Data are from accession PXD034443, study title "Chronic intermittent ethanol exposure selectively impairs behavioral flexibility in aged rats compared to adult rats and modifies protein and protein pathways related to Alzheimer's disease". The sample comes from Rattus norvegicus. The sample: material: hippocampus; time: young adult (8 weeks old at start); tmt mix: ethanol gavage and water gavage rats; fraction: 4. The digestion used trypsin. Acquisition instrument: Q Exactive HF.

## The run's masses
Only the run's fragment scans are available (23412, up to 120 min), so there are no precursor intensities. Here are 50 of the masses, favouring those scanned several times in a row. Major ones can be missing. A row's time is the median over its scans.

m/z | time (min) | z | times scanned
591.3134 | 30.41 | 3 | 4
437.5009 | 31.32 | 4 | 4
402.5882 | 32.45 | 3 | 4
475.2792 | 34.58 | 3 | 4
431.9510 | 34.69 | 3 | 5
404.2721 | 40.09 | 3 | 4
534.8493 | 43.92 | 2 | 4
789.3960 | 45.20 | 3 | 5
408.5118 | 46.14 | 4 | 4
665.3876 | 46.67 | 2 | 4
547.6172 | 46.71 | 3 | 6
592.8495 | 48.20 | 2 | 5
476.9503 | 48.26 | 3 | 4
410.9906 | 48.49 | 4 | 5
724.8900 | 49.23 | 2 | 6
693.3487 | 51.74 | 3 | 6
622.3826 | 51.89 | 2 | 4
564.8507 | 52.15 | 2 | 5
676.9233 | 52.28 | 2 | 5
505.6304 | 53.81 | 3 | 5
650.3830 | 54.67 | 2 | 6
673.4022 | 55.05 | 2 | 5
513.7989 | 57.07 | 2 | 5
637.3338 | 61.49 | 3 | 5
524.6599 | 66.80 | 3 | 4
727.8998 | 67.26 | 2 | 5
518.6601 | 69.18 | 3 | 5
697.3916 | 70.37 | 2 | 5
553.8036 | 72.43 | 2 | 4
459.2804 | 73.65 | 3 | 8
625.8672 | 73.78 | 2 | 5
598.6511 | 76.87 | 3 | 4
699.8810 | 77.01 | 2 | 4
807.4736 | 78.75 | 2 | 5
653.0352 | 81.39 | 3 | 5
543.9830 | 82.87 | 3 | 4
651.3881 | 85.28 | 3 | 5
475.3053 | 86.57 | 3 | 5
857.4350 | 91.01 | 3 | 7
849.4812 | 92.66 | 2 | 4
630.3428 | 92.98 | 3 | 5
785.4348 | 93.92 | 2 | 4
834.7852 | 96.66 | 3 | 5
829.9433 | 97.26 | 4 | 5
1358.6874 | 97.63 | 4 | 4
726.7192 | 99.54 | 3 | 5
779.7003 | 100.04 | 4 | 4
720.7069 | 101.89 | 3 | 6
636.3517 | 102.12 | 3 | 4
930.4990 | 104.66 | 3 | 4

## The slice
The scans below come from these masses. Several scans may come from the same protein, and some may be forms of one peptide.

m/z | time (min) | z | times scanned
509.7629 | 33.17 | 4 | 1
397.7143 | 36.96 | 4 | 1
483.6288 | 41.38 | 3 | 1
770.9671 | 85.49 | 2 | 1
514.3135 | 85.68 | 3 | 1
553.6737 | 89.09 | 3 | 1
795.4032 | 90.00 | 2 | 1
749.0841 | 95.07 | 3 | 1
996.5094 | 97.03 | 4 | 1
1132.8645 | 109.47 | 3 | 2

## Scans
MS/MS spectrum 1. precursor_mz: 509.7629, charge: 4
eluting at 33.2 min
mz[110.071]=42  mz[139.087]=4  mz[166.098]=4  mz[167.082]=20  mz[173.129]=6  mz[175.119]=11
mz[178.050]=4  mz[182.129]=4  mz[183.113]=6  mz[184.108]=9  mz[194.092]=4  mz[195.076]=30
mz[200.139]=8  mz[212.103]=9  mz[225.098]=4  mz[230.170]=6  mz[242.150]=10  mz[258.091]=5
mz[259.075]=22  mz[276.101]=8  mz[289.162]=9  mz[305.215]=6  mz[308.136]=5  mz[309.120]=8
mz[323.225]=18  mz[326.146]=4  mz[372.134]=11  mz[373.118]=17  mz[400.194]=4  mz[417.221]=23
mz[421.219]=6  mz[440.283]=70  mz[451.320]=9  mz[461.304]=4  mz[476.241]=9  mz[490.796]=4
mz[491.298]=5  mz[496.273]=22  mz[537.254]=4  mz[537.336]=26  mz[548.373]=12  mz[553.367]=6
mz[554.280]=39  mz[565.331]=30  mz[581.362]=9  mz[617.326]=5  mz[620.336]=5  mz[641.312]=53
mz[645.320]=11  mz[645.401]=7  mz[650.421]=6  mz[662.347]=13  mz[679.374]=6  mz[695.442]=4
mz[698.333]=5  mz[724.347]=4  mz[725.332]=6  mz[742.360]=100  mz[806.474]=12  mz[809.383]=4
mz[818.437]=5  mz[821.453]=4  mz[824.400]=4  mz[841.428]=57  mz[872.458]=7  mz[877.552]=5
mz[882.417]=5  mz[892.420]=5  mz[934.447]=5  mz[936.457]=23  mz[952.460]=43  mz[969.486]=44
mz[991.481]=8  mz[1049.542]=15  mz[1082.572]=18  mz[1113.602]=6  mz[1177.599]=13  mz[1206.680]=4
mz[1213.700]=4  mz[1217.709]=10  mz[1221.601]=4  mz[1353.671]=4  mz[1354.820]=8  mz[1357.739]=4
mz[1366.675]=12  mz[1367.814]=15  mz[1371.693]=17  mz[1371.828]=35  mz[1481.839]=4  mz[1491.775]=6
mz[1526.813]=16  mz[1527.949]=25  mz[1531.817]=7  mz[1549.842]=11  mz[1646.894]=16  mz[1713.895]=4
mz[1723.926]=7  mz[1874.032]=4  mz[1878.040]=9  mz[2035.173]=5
Rank 1: [TMTpro]-QM[Oxidation]NPYIQVTSHQNR
Reliability: confident, 99%
Source protein: Ubiquitin-like modifier-activating enzyme 1 (Uba1, Q5U300)
Assignments:
m/z 110.071: imm(H)
m/z 175.119: y1
m/z 289.162: y2
m/z 305.215: tag ion
m/z 308.136: int(TSH-H2O)
m/z 326.146: int(TSH)
m/z 400.194: y3-NH3
m/z 417.221: y3
m/z 421.219: y7++
m/z 476.241: y8-H2O++
m/z 537.254: y4-NH3
m/z 554.280: y4
m/z 641.312: y5
m/z 724.347: y6-H2O
m/z 725.332: y6-NH3
m/z 742.360: y6
m/z 824.400: y7-NH3
m/z 841.428: y7
m/z 936.457: b5-H2O
m/z 952.460: y8-NH3
m/z 969.486: y8
m/z 1049.542: b6-H2O
m/z 1082.572: y9
m/z 1177.599: b7-H2O

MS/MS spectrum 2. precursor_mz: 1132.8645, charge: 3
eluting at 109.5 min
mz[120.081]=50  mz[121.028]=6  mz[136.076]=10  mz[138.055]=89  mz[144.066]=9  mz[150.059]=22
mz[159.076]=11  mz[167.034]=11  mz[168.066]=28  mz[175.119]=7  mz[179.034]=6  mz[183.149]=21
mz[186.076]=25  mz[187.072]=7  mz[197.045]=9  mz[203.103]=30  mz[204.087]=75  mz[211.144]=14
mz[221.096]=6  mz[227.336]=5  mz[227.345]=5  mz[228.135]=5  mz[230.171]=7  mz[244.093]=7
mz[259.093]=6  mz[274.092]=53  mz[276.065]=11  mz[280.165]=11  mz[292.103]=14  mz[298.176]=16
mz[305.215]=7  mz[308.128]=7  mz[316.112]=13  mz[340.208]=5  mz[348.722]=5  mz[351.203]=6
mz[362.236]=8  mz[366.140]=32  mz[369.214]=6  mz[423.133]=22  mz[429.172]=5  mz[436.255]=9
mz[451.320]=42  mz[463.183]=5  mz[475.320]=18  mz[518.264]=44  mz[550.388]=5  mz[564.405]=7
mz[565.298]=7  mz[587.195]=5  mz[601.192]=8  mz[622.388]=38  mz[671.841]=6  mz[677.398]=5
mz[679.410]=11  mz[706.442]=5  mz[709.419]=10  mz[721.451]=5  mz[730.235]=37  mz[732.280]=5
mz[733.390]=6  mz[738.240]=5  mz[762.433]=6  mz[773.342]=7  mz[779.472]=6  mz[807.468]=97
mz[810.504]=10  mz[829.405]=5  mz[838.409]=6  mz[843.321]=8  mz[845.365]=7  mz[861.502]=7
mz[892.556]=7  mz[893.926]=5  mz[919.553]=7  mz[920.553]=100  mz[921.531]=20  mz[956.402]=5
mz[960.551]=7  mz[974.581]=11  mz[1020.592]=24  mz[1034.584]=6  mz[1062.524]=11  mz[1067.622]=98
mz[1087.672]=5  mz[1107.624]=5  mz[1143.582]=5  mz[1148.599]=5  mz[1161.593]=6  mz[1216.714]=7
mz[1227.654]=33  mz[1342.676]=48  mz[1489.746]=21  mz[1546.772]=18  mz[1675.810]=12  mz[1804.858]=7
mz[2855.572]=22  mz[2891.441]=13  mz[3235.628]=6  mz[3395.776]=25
Rank 1: [TMTpro]-GLFGQLFC[Carbamidomethyl]DFGEEMVLTDSNGEQPLSAM
Reliability: confident, 99%
Source protein: Ubiquitin-like modifier-activating enzyme 1 (Uba1, Q5U300)
Assignments:
m/z 120.081: imm(F)
m/z 150.059: y1
m/z 221.096: y2
m/z 280.165: int(PLS-H2O)
m/z 298.176: int(PLS)
m/z 305.215: tag ion
m/z 308.128: y3
m/z 316.112: int(GEE)
m/z 362.236: b1
m/z 369.214: int(PLSA)
m/z 423.133: int(FC[Carbamidomethyl]D)
m/z 429.172: int(NGEQ)
m/z 463.183: int(FGEE)
m/z 475.320: b2
m/z 518.264: y5
m/z 622.388: b3
m/z 679.410: b4
m/z 779.472: a5
m/z 807.468: b5
m/z 892.556: a6
m/z 920.553: b6
m/z 1067.622: b7
m/z 1227.654: b8
m/z 1342.676: b9
m/z 1489.746: b10
m/z 1546.772: b11
m/z 1675.810: b12
m/z 1804.858: b13

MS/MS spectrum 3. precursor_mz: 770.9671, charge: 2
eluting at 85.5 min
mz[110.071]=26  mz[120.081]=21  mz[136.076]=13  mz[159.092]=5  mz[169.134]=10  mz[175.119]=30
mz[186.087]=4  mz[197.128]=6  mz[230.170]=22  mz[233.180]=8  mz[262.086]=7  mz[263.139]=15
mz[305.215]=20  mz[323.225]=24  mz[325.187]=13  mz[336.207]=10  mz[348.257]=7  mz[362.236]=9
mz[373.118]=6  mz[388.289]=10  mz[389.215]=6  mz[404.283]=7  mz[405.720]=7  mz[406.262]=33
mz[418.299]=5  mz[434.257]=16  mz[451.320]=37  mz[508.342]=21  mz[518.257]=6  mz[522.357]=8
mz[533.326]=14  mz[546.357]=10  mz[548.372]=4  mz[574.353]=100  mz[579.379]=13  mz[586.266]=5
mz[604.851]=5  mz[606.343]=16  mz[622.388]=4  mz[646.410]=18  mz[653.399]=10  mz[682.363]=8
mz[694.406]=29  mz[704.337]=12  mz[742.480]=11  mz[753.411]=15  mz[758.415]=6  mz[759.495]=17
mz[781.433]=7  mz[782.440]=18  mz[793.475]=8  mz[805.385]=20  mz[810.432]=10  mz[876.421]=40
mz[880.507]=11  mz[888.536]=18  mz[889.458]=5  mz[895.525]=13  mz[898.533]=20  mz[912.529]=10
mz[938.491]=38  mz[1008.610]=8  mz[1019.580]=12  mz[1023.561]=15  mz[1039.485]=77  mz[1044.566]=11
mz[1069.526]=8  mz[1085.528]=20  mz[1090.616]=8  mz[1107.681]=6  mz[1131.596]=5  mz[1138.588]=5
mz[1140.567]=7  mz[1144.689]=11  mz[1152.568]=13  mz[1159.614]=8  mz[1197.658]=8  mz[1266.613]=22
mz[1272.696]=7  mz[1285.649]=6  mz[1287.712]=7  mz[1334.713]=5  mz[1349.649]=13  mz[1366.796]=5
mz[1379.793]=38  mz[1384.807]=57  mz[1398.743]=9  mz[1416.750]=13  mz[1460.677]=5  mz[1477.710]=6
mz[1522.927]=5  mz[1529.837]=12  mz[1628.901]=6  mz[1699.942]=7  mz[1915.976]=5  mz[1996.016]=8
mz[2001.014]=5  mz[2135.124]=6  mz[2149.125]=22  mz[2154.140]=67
Rank 1: [TMTpro]-EVLIEMAK[TMTpro]
Reliability: confident, 99%
Source protein: S-methyl-5'-thioadenosine phosphorylase (Mtap, A0A0G2K583)
Assignments:
m/z 305.215: tag ion
m/z 406.262: a1
m/z 434.257: b1
m/z 451.320: y1
m/z 522.357: y2
m/z 533.326: b2
m/z 646.410: b3
m/z 653.399: y3
m/z 759.495: b4
m/z 782.440: y4
m/z 888.536: b5
m/z 895.525: y5
m/z 1008.610: y6
m/z 1019.580: b6
m/z 1090.616: b7
m/z 1107.681: y7

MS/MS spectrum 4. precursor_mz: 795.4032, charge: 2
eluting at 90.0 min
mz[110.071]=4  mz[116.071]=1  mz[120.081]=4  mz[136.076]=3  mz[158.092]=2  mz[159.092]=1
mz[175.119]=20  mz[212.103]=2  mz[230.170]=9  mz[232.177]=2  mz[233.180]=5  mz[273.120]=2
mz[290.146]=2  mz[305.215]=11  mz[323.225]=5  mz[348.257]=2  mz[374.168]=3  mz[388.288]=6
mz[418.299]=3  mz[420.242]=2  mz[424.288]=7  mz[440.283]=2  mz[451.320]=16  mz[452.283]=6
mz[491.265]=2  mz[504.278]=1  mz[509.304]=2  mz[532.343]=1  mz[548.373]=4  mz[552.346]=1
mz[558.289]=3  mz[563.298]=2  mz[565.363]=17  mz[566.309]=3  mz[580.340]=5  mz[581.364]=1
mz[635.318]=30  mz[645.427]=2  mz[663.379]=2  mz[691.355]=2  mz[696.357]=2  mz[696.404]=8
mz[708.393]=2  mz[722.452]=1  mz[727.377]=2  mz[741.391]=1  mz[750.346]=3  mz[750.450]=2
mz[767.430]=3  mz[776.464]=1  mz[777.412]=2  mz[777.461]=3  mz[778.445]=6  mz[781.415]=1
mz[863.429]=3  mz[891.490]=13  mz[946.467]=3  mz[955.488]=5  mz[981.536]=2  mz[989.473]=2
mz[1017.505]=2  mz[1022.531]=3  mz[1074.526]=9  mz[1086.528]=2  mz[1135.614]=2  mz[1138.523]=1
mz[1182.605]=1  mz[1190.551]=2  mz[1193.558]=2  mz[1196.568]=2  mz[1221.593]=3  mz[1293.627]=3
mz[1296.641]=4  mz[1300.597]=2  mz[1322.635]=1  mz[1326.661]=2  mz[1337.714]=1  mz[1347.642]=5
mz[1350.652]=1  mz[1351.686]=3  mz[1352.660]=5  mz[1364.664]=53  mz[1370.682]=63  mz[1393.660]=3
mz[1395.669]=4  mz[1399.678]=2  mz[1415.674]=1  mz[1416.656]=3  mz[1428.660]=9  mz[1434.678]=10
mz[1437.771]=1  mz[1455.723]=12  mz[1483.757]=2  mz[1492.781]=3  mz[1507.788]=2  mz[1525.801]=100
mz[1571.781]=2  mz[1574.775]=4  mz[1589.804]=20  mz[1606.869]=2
Rank 1: [TMTpro]-FGAM[Oxidation]LDMLTDR
Reliability: confident, 99%
Source protein: CDP-diacylglycerol--inositol 3-phosphatidyltransferase (Cdipt, P70500)
Assignments:
m/z 120.081: imm(F)
m/z 158.092: y1-NH3
m/z 175.119: y1
m/z 273.120: y2-NH3
m/z 290.146: y2
m/z 305.215: tag ion
m/z 374.168: y3-NH3
m/z 424.288: a1
m/z 452.283: b1
m/z 504.278: y4
m/z 509.304: b2
m/z 552.346: a3
m/z 580.340: b3
m/z 635.318: y5
m/z 663.379: b4-CH4SO
m/z 727.377: b4
m/z 750.346: y6
m/z 776.464: b5-CH4SO
m/z 863.429: y7
m/z 891.490: b6-CH4SO
m/z 946.467: y8-CH4SO
m/z 955.488: b6
m/z 1017.505: y9-CH4SO
m/z 1022.531: b7-CH4SO
m/z 1074.526: y10-CH4SO
m/z 1086.528: b7
m/z 1135.614: b8-CH4SO
m/z 1138.523: y10
m/z 1351.686: b10-CH4SO
m/z 1589.804: parent

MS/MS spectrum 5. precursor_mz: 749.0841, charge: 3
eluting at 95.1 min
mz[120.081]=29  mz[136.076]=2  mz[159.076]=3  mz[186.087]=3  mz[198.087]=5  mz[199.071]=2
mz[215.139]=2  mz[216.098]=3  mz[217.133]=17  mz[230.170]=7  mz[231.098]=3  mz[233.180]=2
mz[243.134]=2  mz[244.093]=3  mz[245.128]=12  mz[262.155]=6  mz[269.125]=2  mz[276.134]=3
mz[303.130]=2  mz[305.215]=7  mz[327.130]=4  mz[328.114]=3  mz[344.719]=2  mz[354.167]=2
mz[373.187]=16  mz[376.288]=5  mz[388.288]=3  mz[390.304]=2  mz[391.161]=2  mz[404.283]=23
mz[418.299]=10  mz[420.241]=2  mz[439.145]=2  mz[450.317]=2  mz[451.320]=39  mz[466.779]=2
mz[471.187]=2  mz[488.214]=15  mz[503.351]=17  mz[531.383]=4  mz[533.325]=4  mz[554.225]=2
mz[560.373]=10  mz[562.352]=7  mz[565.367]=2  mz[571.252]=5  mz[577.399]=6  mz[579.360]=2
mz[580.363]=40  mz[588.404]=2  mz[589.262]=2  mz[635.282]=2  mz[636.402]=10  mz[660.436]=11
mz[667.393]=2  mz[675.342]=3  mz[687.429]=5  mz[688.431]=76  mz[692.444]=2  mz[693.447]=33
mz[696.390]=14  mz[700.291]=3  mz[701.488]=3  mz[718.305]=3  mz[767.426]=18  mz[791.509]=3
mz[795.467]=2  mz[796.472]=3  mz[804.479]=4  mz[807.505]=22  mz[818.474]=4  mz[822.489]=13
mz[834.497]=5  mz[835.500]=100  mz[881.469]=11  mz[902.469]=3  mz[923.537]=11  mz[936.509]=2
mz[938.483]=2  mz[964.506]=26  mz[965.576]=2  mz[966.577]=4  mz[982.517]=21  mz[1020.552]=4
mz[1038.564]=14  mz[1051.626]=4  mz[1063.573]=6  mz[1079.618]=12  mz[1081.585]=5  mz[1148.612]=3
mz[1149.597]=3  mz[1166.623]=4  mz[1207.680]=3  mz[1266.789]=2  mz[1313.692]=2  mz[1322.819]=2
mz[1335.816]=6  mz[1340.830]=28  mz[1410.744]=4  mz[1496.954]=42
Rank 1: [TMTpro]-VVGQFPFQDTELEK[TMTpro]
Reliability: confident, 99%
Source protein: Exocyst complex component (Exoc6b, A0ABK0M2U2)
Assignments:
m/z 120.081: imm(F)
m/z 186.087: int(GQ)
m/z 215.139: int(EL-CO)
m/z 216.098: int(QD-CO)
m/z 217.133: int(FP-CO)
m/z 231.098: int(TE)
m/z 243.134: int(EL)
m/z 244.093: int(QD)
m/z 245.128: int(FP)
m/z 276.134: int(QF)
m/z 305.215: tag ion
m/z 373.187: int(QFP)
m/z 376.288: a1
m/z 391.161: int(FQD)
m/z 404.283: b1
m/z 451.320: y1
m/z 488.214: int(PFQD)
m/z 503.351: b2
m/z 560.373: b3
m/z 562.352: y2-H2O
m/z 580.363: y2
m/z 589.262: int(PFQDT)
m/z 660.436: a4
m/z 688.431: b4
m/z 693.447: y3
m/z 718.305: int(PFQDTE)
m/z 804.479: y4-H2O
m/z 807.505: a5
m/z 818.474: b5-NH3
m/z 822.489: y4
m/z 835.500: b5
m/z 923.537: y5
m/z 1020.552: y6-H2O
m/z 1038.564: y6
m/z 1051.626: a7
m/z 1079.618: b7
m/z 1148.612: y7-H2O
m/z 1149.597: y7-NH3
m/z 1166.623: y7
m/z 1207.680: b8
m/z 1313.692: y8
m/z 1410.744: y9

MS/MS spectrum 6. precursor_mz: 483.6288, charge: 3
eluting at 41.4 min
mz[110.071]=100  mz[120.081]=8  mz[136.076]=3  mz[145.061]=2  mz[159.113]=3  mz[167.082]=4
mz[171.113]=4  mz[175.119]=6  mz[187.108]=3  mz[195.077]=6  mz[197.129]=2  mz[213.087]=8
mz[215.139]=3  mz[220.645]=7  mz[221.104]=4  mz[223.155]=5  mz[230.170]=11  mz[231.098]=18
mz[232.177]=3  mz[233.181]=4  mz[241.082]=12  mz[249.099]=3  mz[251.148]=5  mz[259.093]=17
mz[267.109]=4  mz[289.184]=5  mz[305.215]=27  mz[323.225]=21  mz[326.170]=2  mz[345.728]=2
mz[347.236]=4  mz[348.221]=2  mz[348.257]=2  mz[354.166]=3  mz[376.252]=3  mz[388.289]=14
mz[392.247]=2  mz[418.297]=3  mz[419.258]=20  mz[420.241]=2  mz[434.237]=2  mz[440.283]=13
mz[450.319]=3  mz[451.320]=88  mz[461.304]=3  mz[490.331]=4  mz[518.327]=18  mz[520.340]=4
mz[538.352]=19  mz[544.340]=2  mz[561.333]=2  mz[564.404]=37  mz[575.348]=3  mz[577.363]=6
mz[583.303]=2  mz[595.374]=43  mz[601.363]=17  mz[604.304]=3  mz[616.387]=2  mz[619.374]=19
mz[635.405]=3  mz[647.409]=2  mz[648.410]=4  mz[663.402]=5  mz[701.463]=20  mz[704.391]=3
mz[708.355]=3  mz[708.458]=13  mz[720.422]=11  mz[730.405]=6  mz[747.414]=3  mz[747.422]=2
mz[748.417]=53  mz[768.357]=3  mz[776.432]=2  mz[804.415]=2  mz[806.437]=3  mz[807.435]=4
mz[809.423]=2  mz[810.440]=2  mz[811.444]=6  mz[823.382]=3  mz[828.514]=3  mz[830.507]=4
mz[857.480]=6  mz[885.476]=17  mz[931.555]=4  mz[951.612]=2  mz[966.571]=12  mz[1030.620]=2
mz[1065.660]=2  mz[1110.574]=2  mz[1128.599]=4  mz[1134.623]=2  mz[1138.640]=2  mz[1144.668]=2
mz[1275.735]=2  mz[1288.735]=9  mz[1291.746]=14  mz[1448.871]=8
Rank 1: [TMTpro]-NVTEHLK[TMTpro]
Reliability: confident, 99%
Source protein: Zinc finger MYM-type containing 4 (Zmym4, A0A8I5YBQ0)
Assignments:
m/z 110.071: imm(H)
m/z 213.087: int(TE-H2O)
m/z 231.098: int(TE)
m/z 249.099: int(EH-H2O)
m/z 267.109: int(EH)
m/z 305.215: tag ion
m/z 419.258: b1
m/z 434.237: b5-H2O++
m/z 451.320: y1
m/z 490.331: a2
m/z 518.327: b2
m/z 564.404: y2
m/z 601.363: b3-H2O
m/z 619.374: b3
m/z 701.463: y3
m/z 720.422: a4
m/z 730.405: b4-H2O
m/z 748.417: b4
m/z 830.507: y4
m/z 857.480: a5
m/z 885.476: b5
m/z 931.555: y5
m/z 1030.620: y6
m/z 1448.871: parent

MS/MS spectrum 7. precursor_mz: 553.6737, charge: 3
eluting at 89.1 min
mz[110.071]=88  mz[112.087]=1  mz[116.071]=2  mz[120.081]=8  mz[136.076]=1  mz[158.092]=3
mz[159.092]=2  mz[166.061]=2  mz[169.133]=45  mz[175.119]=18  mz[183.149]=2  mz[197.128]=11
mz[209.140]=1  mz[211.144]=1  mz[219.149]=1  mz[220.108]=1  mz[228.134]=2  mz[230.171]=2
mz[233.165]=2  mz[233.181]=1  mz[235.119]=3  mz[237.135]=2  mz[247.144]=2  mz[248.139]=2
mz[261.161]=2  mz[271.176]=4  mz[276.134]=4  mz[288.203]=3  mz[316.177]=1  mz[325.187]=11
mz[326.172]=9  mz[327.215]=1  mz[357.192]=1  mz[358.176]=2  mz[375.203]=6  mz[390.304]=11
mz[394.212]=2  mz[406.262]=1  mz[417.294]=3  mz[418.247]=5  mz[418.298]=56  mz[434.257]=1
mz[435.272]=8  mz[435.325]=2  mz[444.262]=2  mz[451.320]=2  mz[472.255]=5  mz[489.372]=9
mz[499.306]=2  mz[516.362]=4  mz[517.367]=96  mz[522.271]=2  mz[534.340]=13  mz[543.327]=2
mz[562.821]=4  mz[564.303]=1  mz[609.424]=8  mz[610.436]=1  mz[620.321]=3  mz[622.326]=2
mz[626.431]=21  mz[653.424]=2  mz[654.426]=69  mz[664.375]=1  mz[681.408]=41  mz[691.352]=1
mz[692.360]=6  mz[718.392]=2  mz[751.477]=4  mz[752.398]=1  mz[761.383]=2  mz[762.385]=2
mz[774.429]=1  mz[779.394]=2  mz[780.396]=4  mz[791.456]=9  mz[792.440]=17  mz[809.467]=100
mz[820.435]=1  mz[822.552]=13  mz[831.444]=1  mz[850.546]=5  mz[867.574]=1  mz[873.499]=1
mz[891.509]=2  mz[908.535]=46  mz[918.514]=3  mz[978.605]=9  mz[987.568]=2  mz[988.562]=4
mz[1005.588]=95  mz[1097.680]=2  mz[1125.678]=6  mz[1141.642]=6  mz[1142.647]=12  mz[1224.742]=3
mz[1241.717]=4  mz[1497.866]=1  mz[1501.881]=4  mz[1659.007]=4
Rank 1: [TMTpro]-LVHPVQFVFLR
Reliability: confident, 99%
Source protein: GDP-Man:Man(3)GlcNAc(2)-PP-Dol alpha-1,2-mannosyltransferase (Alg11, A6IW88)
Assignments:
m/z 110.071: imm(H)
m/z 112.087: imm(R-NH3)
m/z 120.081: imm(F)
m/z 158.092: y1-NH3
m/z 169.133: int(PV-CO)
m/z 175.119: y1
m/z 197.128: int(PV)
m/z 209.140: int(VH-CO)
m/z 219.149: int(FV-CO)
m/z 228.134: int(VQ)
m/z 233.165: int(FL-CO)
m/z 235.119: int(HP)
m/z 237.135: int(VH)
m/z 247.144: int(FV)
m/z 248.139: int(QF-CO)
m/z 261.161: int(FL)
m/z 271.176: y2-NH3
m/z 276.134: int(QF)
m/z 288.203: y2
m/z 325.187: int(PVQ)
m/z 375.203: int(VQF)
m/z 390.304: a1
m/z 394.212: int(FVF)
m/z 418.247: y3-NH3
m/z 418.298: b1
m/z 435.272: y3
m/z 472.255: int(PVQF)
m/z 489.372: a2
m/z 517.367: b2
m/z 522.271: int(QFVF)
m/z 534.340: y4
m/z 626.431: a3
m/z 654.426: b3
m/z 664.375: y5-NH3
m/z 681.408: y5
m/z 718.392: int(PVQFVF)
m/z 751.477: b4
m/z 792.440: y6-NH3
m/z 809.467: y6
m/z 822.552: a5
m/z 850.546: b5
m/z 891.509: y7-NH3
m/z 908.535: y7
m/z 978.605: b6
m/z 988.562: y8-NH3
m/z 1005.588: y8
m/z 1097.680: a7
m/z 1125.678: b7
m/z 1142.647: y9
m/z 1224.742: b8
m/z 1241.717: y10
m/z 1659.007: parent

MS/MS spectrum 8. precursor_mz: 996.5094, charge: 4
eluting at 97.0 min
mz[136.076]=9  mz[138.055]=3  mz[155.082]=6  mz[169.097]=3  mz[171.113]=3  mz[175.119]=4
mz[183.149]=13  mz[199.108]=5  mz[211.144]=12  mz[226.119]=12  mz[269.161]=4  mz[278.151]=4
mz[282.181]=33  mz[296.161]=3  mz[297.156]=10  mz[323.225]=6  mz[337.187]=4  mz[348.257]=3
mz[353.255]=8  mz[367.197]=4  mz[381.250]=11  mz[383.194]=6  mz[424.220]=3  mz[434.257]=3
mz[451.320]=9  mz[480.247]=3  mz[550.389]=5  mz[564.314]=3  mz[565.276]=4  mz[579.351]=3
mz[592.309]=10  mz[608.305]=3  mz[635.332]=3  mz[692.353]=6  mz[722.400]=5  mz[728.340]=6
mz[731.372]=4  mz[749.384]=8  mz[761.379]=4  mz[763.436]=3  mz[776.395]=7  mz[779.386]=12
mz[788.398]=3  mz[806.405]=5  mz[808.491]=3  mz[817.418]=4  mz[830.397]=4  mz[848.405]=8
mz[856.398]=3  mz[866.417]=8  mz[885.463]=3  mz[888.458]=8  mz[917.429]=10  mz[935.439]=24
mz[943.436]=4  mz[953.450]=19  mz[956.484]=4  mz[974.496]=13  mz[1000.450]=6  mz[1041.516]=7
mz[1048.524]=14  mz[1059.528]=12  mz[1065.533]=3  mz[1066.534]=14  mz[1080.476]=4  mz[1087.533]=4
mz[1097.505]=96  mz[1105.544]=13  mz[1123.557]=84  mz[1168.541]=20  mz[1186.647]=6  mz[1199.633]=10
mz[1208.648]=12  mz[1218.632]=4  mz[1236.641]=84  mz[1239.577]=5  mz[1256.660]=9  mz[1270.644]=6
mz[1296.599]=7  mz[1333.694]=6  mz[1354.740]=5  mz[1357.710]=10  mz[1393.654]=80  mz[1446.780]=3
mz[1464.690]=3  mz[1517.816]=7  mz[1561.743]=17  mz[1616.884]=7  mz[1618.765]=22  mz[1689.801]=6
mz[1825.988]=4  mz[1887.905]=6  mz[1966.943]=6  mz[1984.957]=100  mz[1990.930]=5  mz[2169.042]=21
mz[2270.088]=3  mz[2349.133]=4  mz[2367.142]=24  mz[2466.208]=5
Rank 1: [TMTpro]-ENSGSSSIGIPIAVPTPSPPTAGPAPGAAPGSQYGTMTR
Reliability: confident, 99%
Source protein: Abl-interactor 1 (Abi1, A0A8L2UQ93)
Assignments:
m/z 136.076: imm(Y)
m/z 155.082: int(GP)
m/z 169.097: int(PA)
m/z 171.113: int(IG)
m/z 175.119: y1
m/z 183.149: int(IP-CO)
m/z 199.108: int(PT)
m/z 211.144: int(IP)
m/z 226.119: int(AGP)
m/z 278.151: int(PTP-H2O)
m/z 282.181: int(PIA)
m/z 296.161: int(PTP)
m/z 297.156: int(AGPA)
m/z 367.197: int(PPTA)
m/z 381.250: int(IGIP)
m/z 383.194: int(PTPS)
m/z 424.220: int(PPTAG)
m/z 434.257: b1
m/z 480.247: int(PTPSP)
m/z 565.276: y5
m/z 579.351: int(PIAVPT)
m/z 635.332: b3
m/z 692.353: b4
m/z 728.340: y6
m/z 761.379: b5-H2O
m/z 779.386: b5
m/z 848.405: b6-H2O
m/z 856.398: y7
m/z 866.417: b6
m/z 935.439: b7-H2O
m/z 943.436: y8
m/z 953.450: b7
m/z 1000.450: y9
m/z 1048.524: b8-H2O
m/z 1066.534: b8
m/z 1080.476: y10-NH3
m/z 1097.505: y10
m/z 1105.544: b9-H2O
m/z 1123.557: b9
m/z 1168.541: y11
m/z 1208.648: a10
m/z 1218.632: b10-H2O
m/z 1236.641: b10
m/z 1239.577: y12
m/z 1296.599: y13
m/z 1333.694: b11
m/z 1393.654: y14
m/z 1446.780: b12
m/z 1464.690: y15
m/z 1517.816: b13
m/z 1561.743: y16
m/z 1616.884: b14
m/z 1618.765: y17
m/z 1689.801: y18
m/z 1887.905: y20
m/z 1966.943: y21-H2O
m/z 1984.957: y21
m/z 2169.042: y23
m/z 2270.088: y24
m/z 2349.133: y25-H2O
m/z 2367.142: y25
m/z 2466.208: y26

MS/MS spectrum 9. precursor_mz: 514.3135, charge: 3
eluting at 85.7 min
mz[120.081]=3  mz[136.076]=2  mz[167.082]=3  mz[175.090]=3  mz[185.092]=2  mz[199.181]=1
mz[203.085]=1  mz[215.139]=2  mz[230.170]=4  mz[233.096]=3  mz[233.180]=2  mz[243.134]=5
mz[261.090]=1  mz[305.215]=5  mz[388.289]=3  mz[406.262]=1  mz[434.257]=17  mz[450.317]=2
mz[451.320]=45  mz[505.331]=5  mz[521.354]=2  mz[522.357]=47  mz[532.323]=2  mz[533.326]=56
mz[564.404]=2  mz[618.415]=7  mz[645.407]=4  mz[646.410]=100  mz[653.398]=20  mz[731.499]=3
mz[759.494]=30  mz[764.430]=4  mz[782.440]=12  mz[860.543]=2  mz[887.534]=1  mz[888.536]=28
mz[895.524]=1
Same neutral mass as scan 3, in a different charge state and at about the same time. The peaks in common include that scan's b3, b4, b5, y1, y2, y3, y4 and y5.
Rank 1: [TMTpro]-EVLIEMAK[TMTpro]
Reliability: confident, 99%
Source protein: S-methyl-5'-thioadenosine phosphorylase (Mtap, A0A0G2K583)
Assignments:
m/z 175.090: int(MA-CO)
m/z 203.085: int(MA)
m/z 215.139: int(IE-CO)
m/z 233.096: int(EM-CO)
m/z 243.134: int(IE)
m/z 261.090: int(EM)
m/z 305.215: tag ion
m/z 406.262: a1
m/z 434.257: b1
m/z 451.320: y1
m/z 505.331: a2
m/z 522.357: y2
m/z 533.326: b2
m/z 618.415: a3
m/z 646.410: b3
m/z 653.398: y3
m/z 731.499: a4
m/z 759.494: b4
m/z 764.430: y4-H2O
m/z 782.440: y4
m/z 860.543: a5
m/z 888.536: b5
m/z 895.524: y5

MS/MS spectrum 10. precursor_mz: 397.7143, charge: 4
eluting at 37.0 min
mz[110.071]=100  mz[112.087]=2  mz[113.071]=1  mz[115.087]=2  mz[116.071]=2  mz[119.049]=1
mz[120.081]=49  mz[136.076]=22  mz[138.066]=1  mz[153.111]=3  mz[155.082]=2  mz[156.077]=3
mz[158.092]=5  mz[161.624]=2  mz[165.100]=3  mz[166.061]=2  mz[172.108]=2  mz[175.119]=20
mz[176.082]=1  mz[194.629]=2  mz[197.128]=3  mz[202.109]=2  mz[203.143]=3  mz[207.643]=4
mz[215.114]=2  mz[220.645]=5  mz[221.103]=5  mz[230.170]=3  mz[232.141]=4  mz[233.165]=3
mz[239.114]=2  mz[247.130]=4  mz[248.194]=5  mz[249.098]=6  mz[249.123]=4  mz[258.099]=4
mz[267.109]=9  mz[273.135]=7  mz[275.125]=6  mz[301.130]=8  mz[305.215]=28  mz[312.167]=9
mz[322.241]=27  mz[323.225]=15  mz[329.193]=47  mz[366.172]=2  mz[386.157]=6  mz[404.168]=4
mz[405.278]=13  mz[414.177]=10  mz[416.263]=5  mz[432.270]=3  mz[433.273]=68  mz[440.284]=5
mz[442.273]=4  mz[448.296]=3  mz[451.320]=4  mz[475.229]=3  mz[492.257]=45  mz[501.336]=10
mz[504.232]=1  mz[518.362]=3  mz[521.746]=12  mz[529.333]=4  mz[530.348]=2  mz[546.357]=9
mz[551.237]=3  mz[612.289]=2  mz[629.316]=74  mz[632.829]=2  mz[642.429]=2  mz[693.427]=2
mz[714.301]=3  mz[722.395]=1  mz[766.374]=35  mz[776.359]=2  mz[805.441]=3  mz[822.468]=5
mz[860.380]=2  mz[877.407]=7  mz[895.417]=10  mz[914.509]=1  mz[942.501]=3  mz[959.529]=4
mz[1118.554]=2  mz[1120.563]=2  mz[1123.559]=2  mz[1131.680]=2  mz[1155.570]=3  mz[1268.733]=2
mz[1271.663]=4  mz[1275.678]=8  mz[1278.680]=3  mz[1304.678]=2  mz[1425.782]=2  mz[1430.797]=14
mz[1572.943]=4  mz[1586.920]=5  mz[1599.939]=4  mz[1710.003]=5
Rank 1: [TMTpro]-QIFEHHYPGR
Reliability: confident, 99%
Source protein: Asparagine synthetase [glutamine-hydrolyzing] (Asns, P49088)
Assignments:
m/z 110.071: imm(H)
m/z 112.087: imm(R-NH3)
m/z 120.081: imm(F)
m/z 136.076: imm(Y)
m/z 155.082: int(PG)
m/z 158.092: y1-NH3
m/z 165.100: y3++
m/z 175.119: y1
m/z 215.114: y2-NH3
m/z 232.141: y2
m/z 239.114: int(EH-CO)
m/z 247.130: int(HH-CO)
m/z 249.098: int(EH-H2O)
m/z 267.109: int(EH)
m/z 273.135: int(HY-CO)
m/z 275.125: int(HH)
m/z 301.130: int(HY)
m/z 305.215: tag ion
m/z 312.167: y3-NH3
m/z 329.193: y3
m/z 386.157: int(EHH-H2O)
m/z 404.168: int(EHH)
m/z 405.278: a1
m/z 414.177: int(FEH)
m/z 433.273: b1
m/z 475.229: y4-NH3
m/z 492.257: y4
m/z 518.362: a2
m/z 521.746: y8++
m/z 529.333: b2-NH3
m/z 546.357: b2
m/z 551.237: int(FEHH)
m/z 612.289: y5-NH3
m/z 629.316: y5
m/z 693.427: b3
m/z 766.374: y6
m/z 805.441: b4-NH3
m/z 822.468: b4
m/z 877.407: y7-H2O
m/z 895.417: y7
m/z 942.501: b5-NH3
m/z 959.529: b5
m/z 1155.570: y9

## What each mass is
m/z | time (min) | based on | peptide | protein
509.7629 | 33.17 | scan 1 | [TMTpro]-QM[Oxidation]NPYIQVTSHQNR | Uba1
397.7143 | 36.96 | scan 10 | [TMTpro]-QIFEHHYPGR | Asns
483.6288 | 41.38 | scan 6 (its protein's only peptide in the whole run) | [TMTpro]-NVTEHLK[TMTpro] | Zmym4 (rests on one peptide)
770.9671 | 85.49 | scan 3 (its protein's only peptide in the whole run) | [TMTpro]-EVLIEMAK[TMTpro] | Mtap (rests on one peptide)
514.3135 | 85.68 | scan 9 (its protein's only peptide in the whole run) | [TMTpro]-EVLIEMAK[TMTpro] | Mtap (rests on one peptide)
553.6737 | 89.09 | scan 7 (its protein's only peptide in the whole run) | [TMTpro]-LVHPVQFVFLR | Alg11 (rests on one peptide)
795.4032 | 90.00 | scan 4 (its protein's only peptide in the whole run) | [TMTpro]-FGAM[Oxidation]LDMLTDR | Cdipt (rests on one peptide)
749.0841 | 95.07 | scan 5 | [TMTpro]-VVGQFPFQDTELEK[TMTpro] | Exoc6b
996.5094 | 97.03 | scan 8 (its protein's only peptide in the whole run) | [TMTpro]-ENSGSSSIGIPIAVPTPSPPTAGPAPGAAPGSQYGTMTR | Abi1 (rests on one peptide)
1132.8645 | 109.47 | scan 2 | [TMTpro]-GLFGQLFC[Carbamidomethyl]DFGEEMVLTDSNGEQPLSAM | Uba1

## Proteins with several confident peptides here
- Scans 1 and 2: 2 peptides of Ubiquitin-like modifier-activating enzyme 1 (Uba1, Q5U300). These scans cover residues 193-220 and 538-551 of its 1058 residues.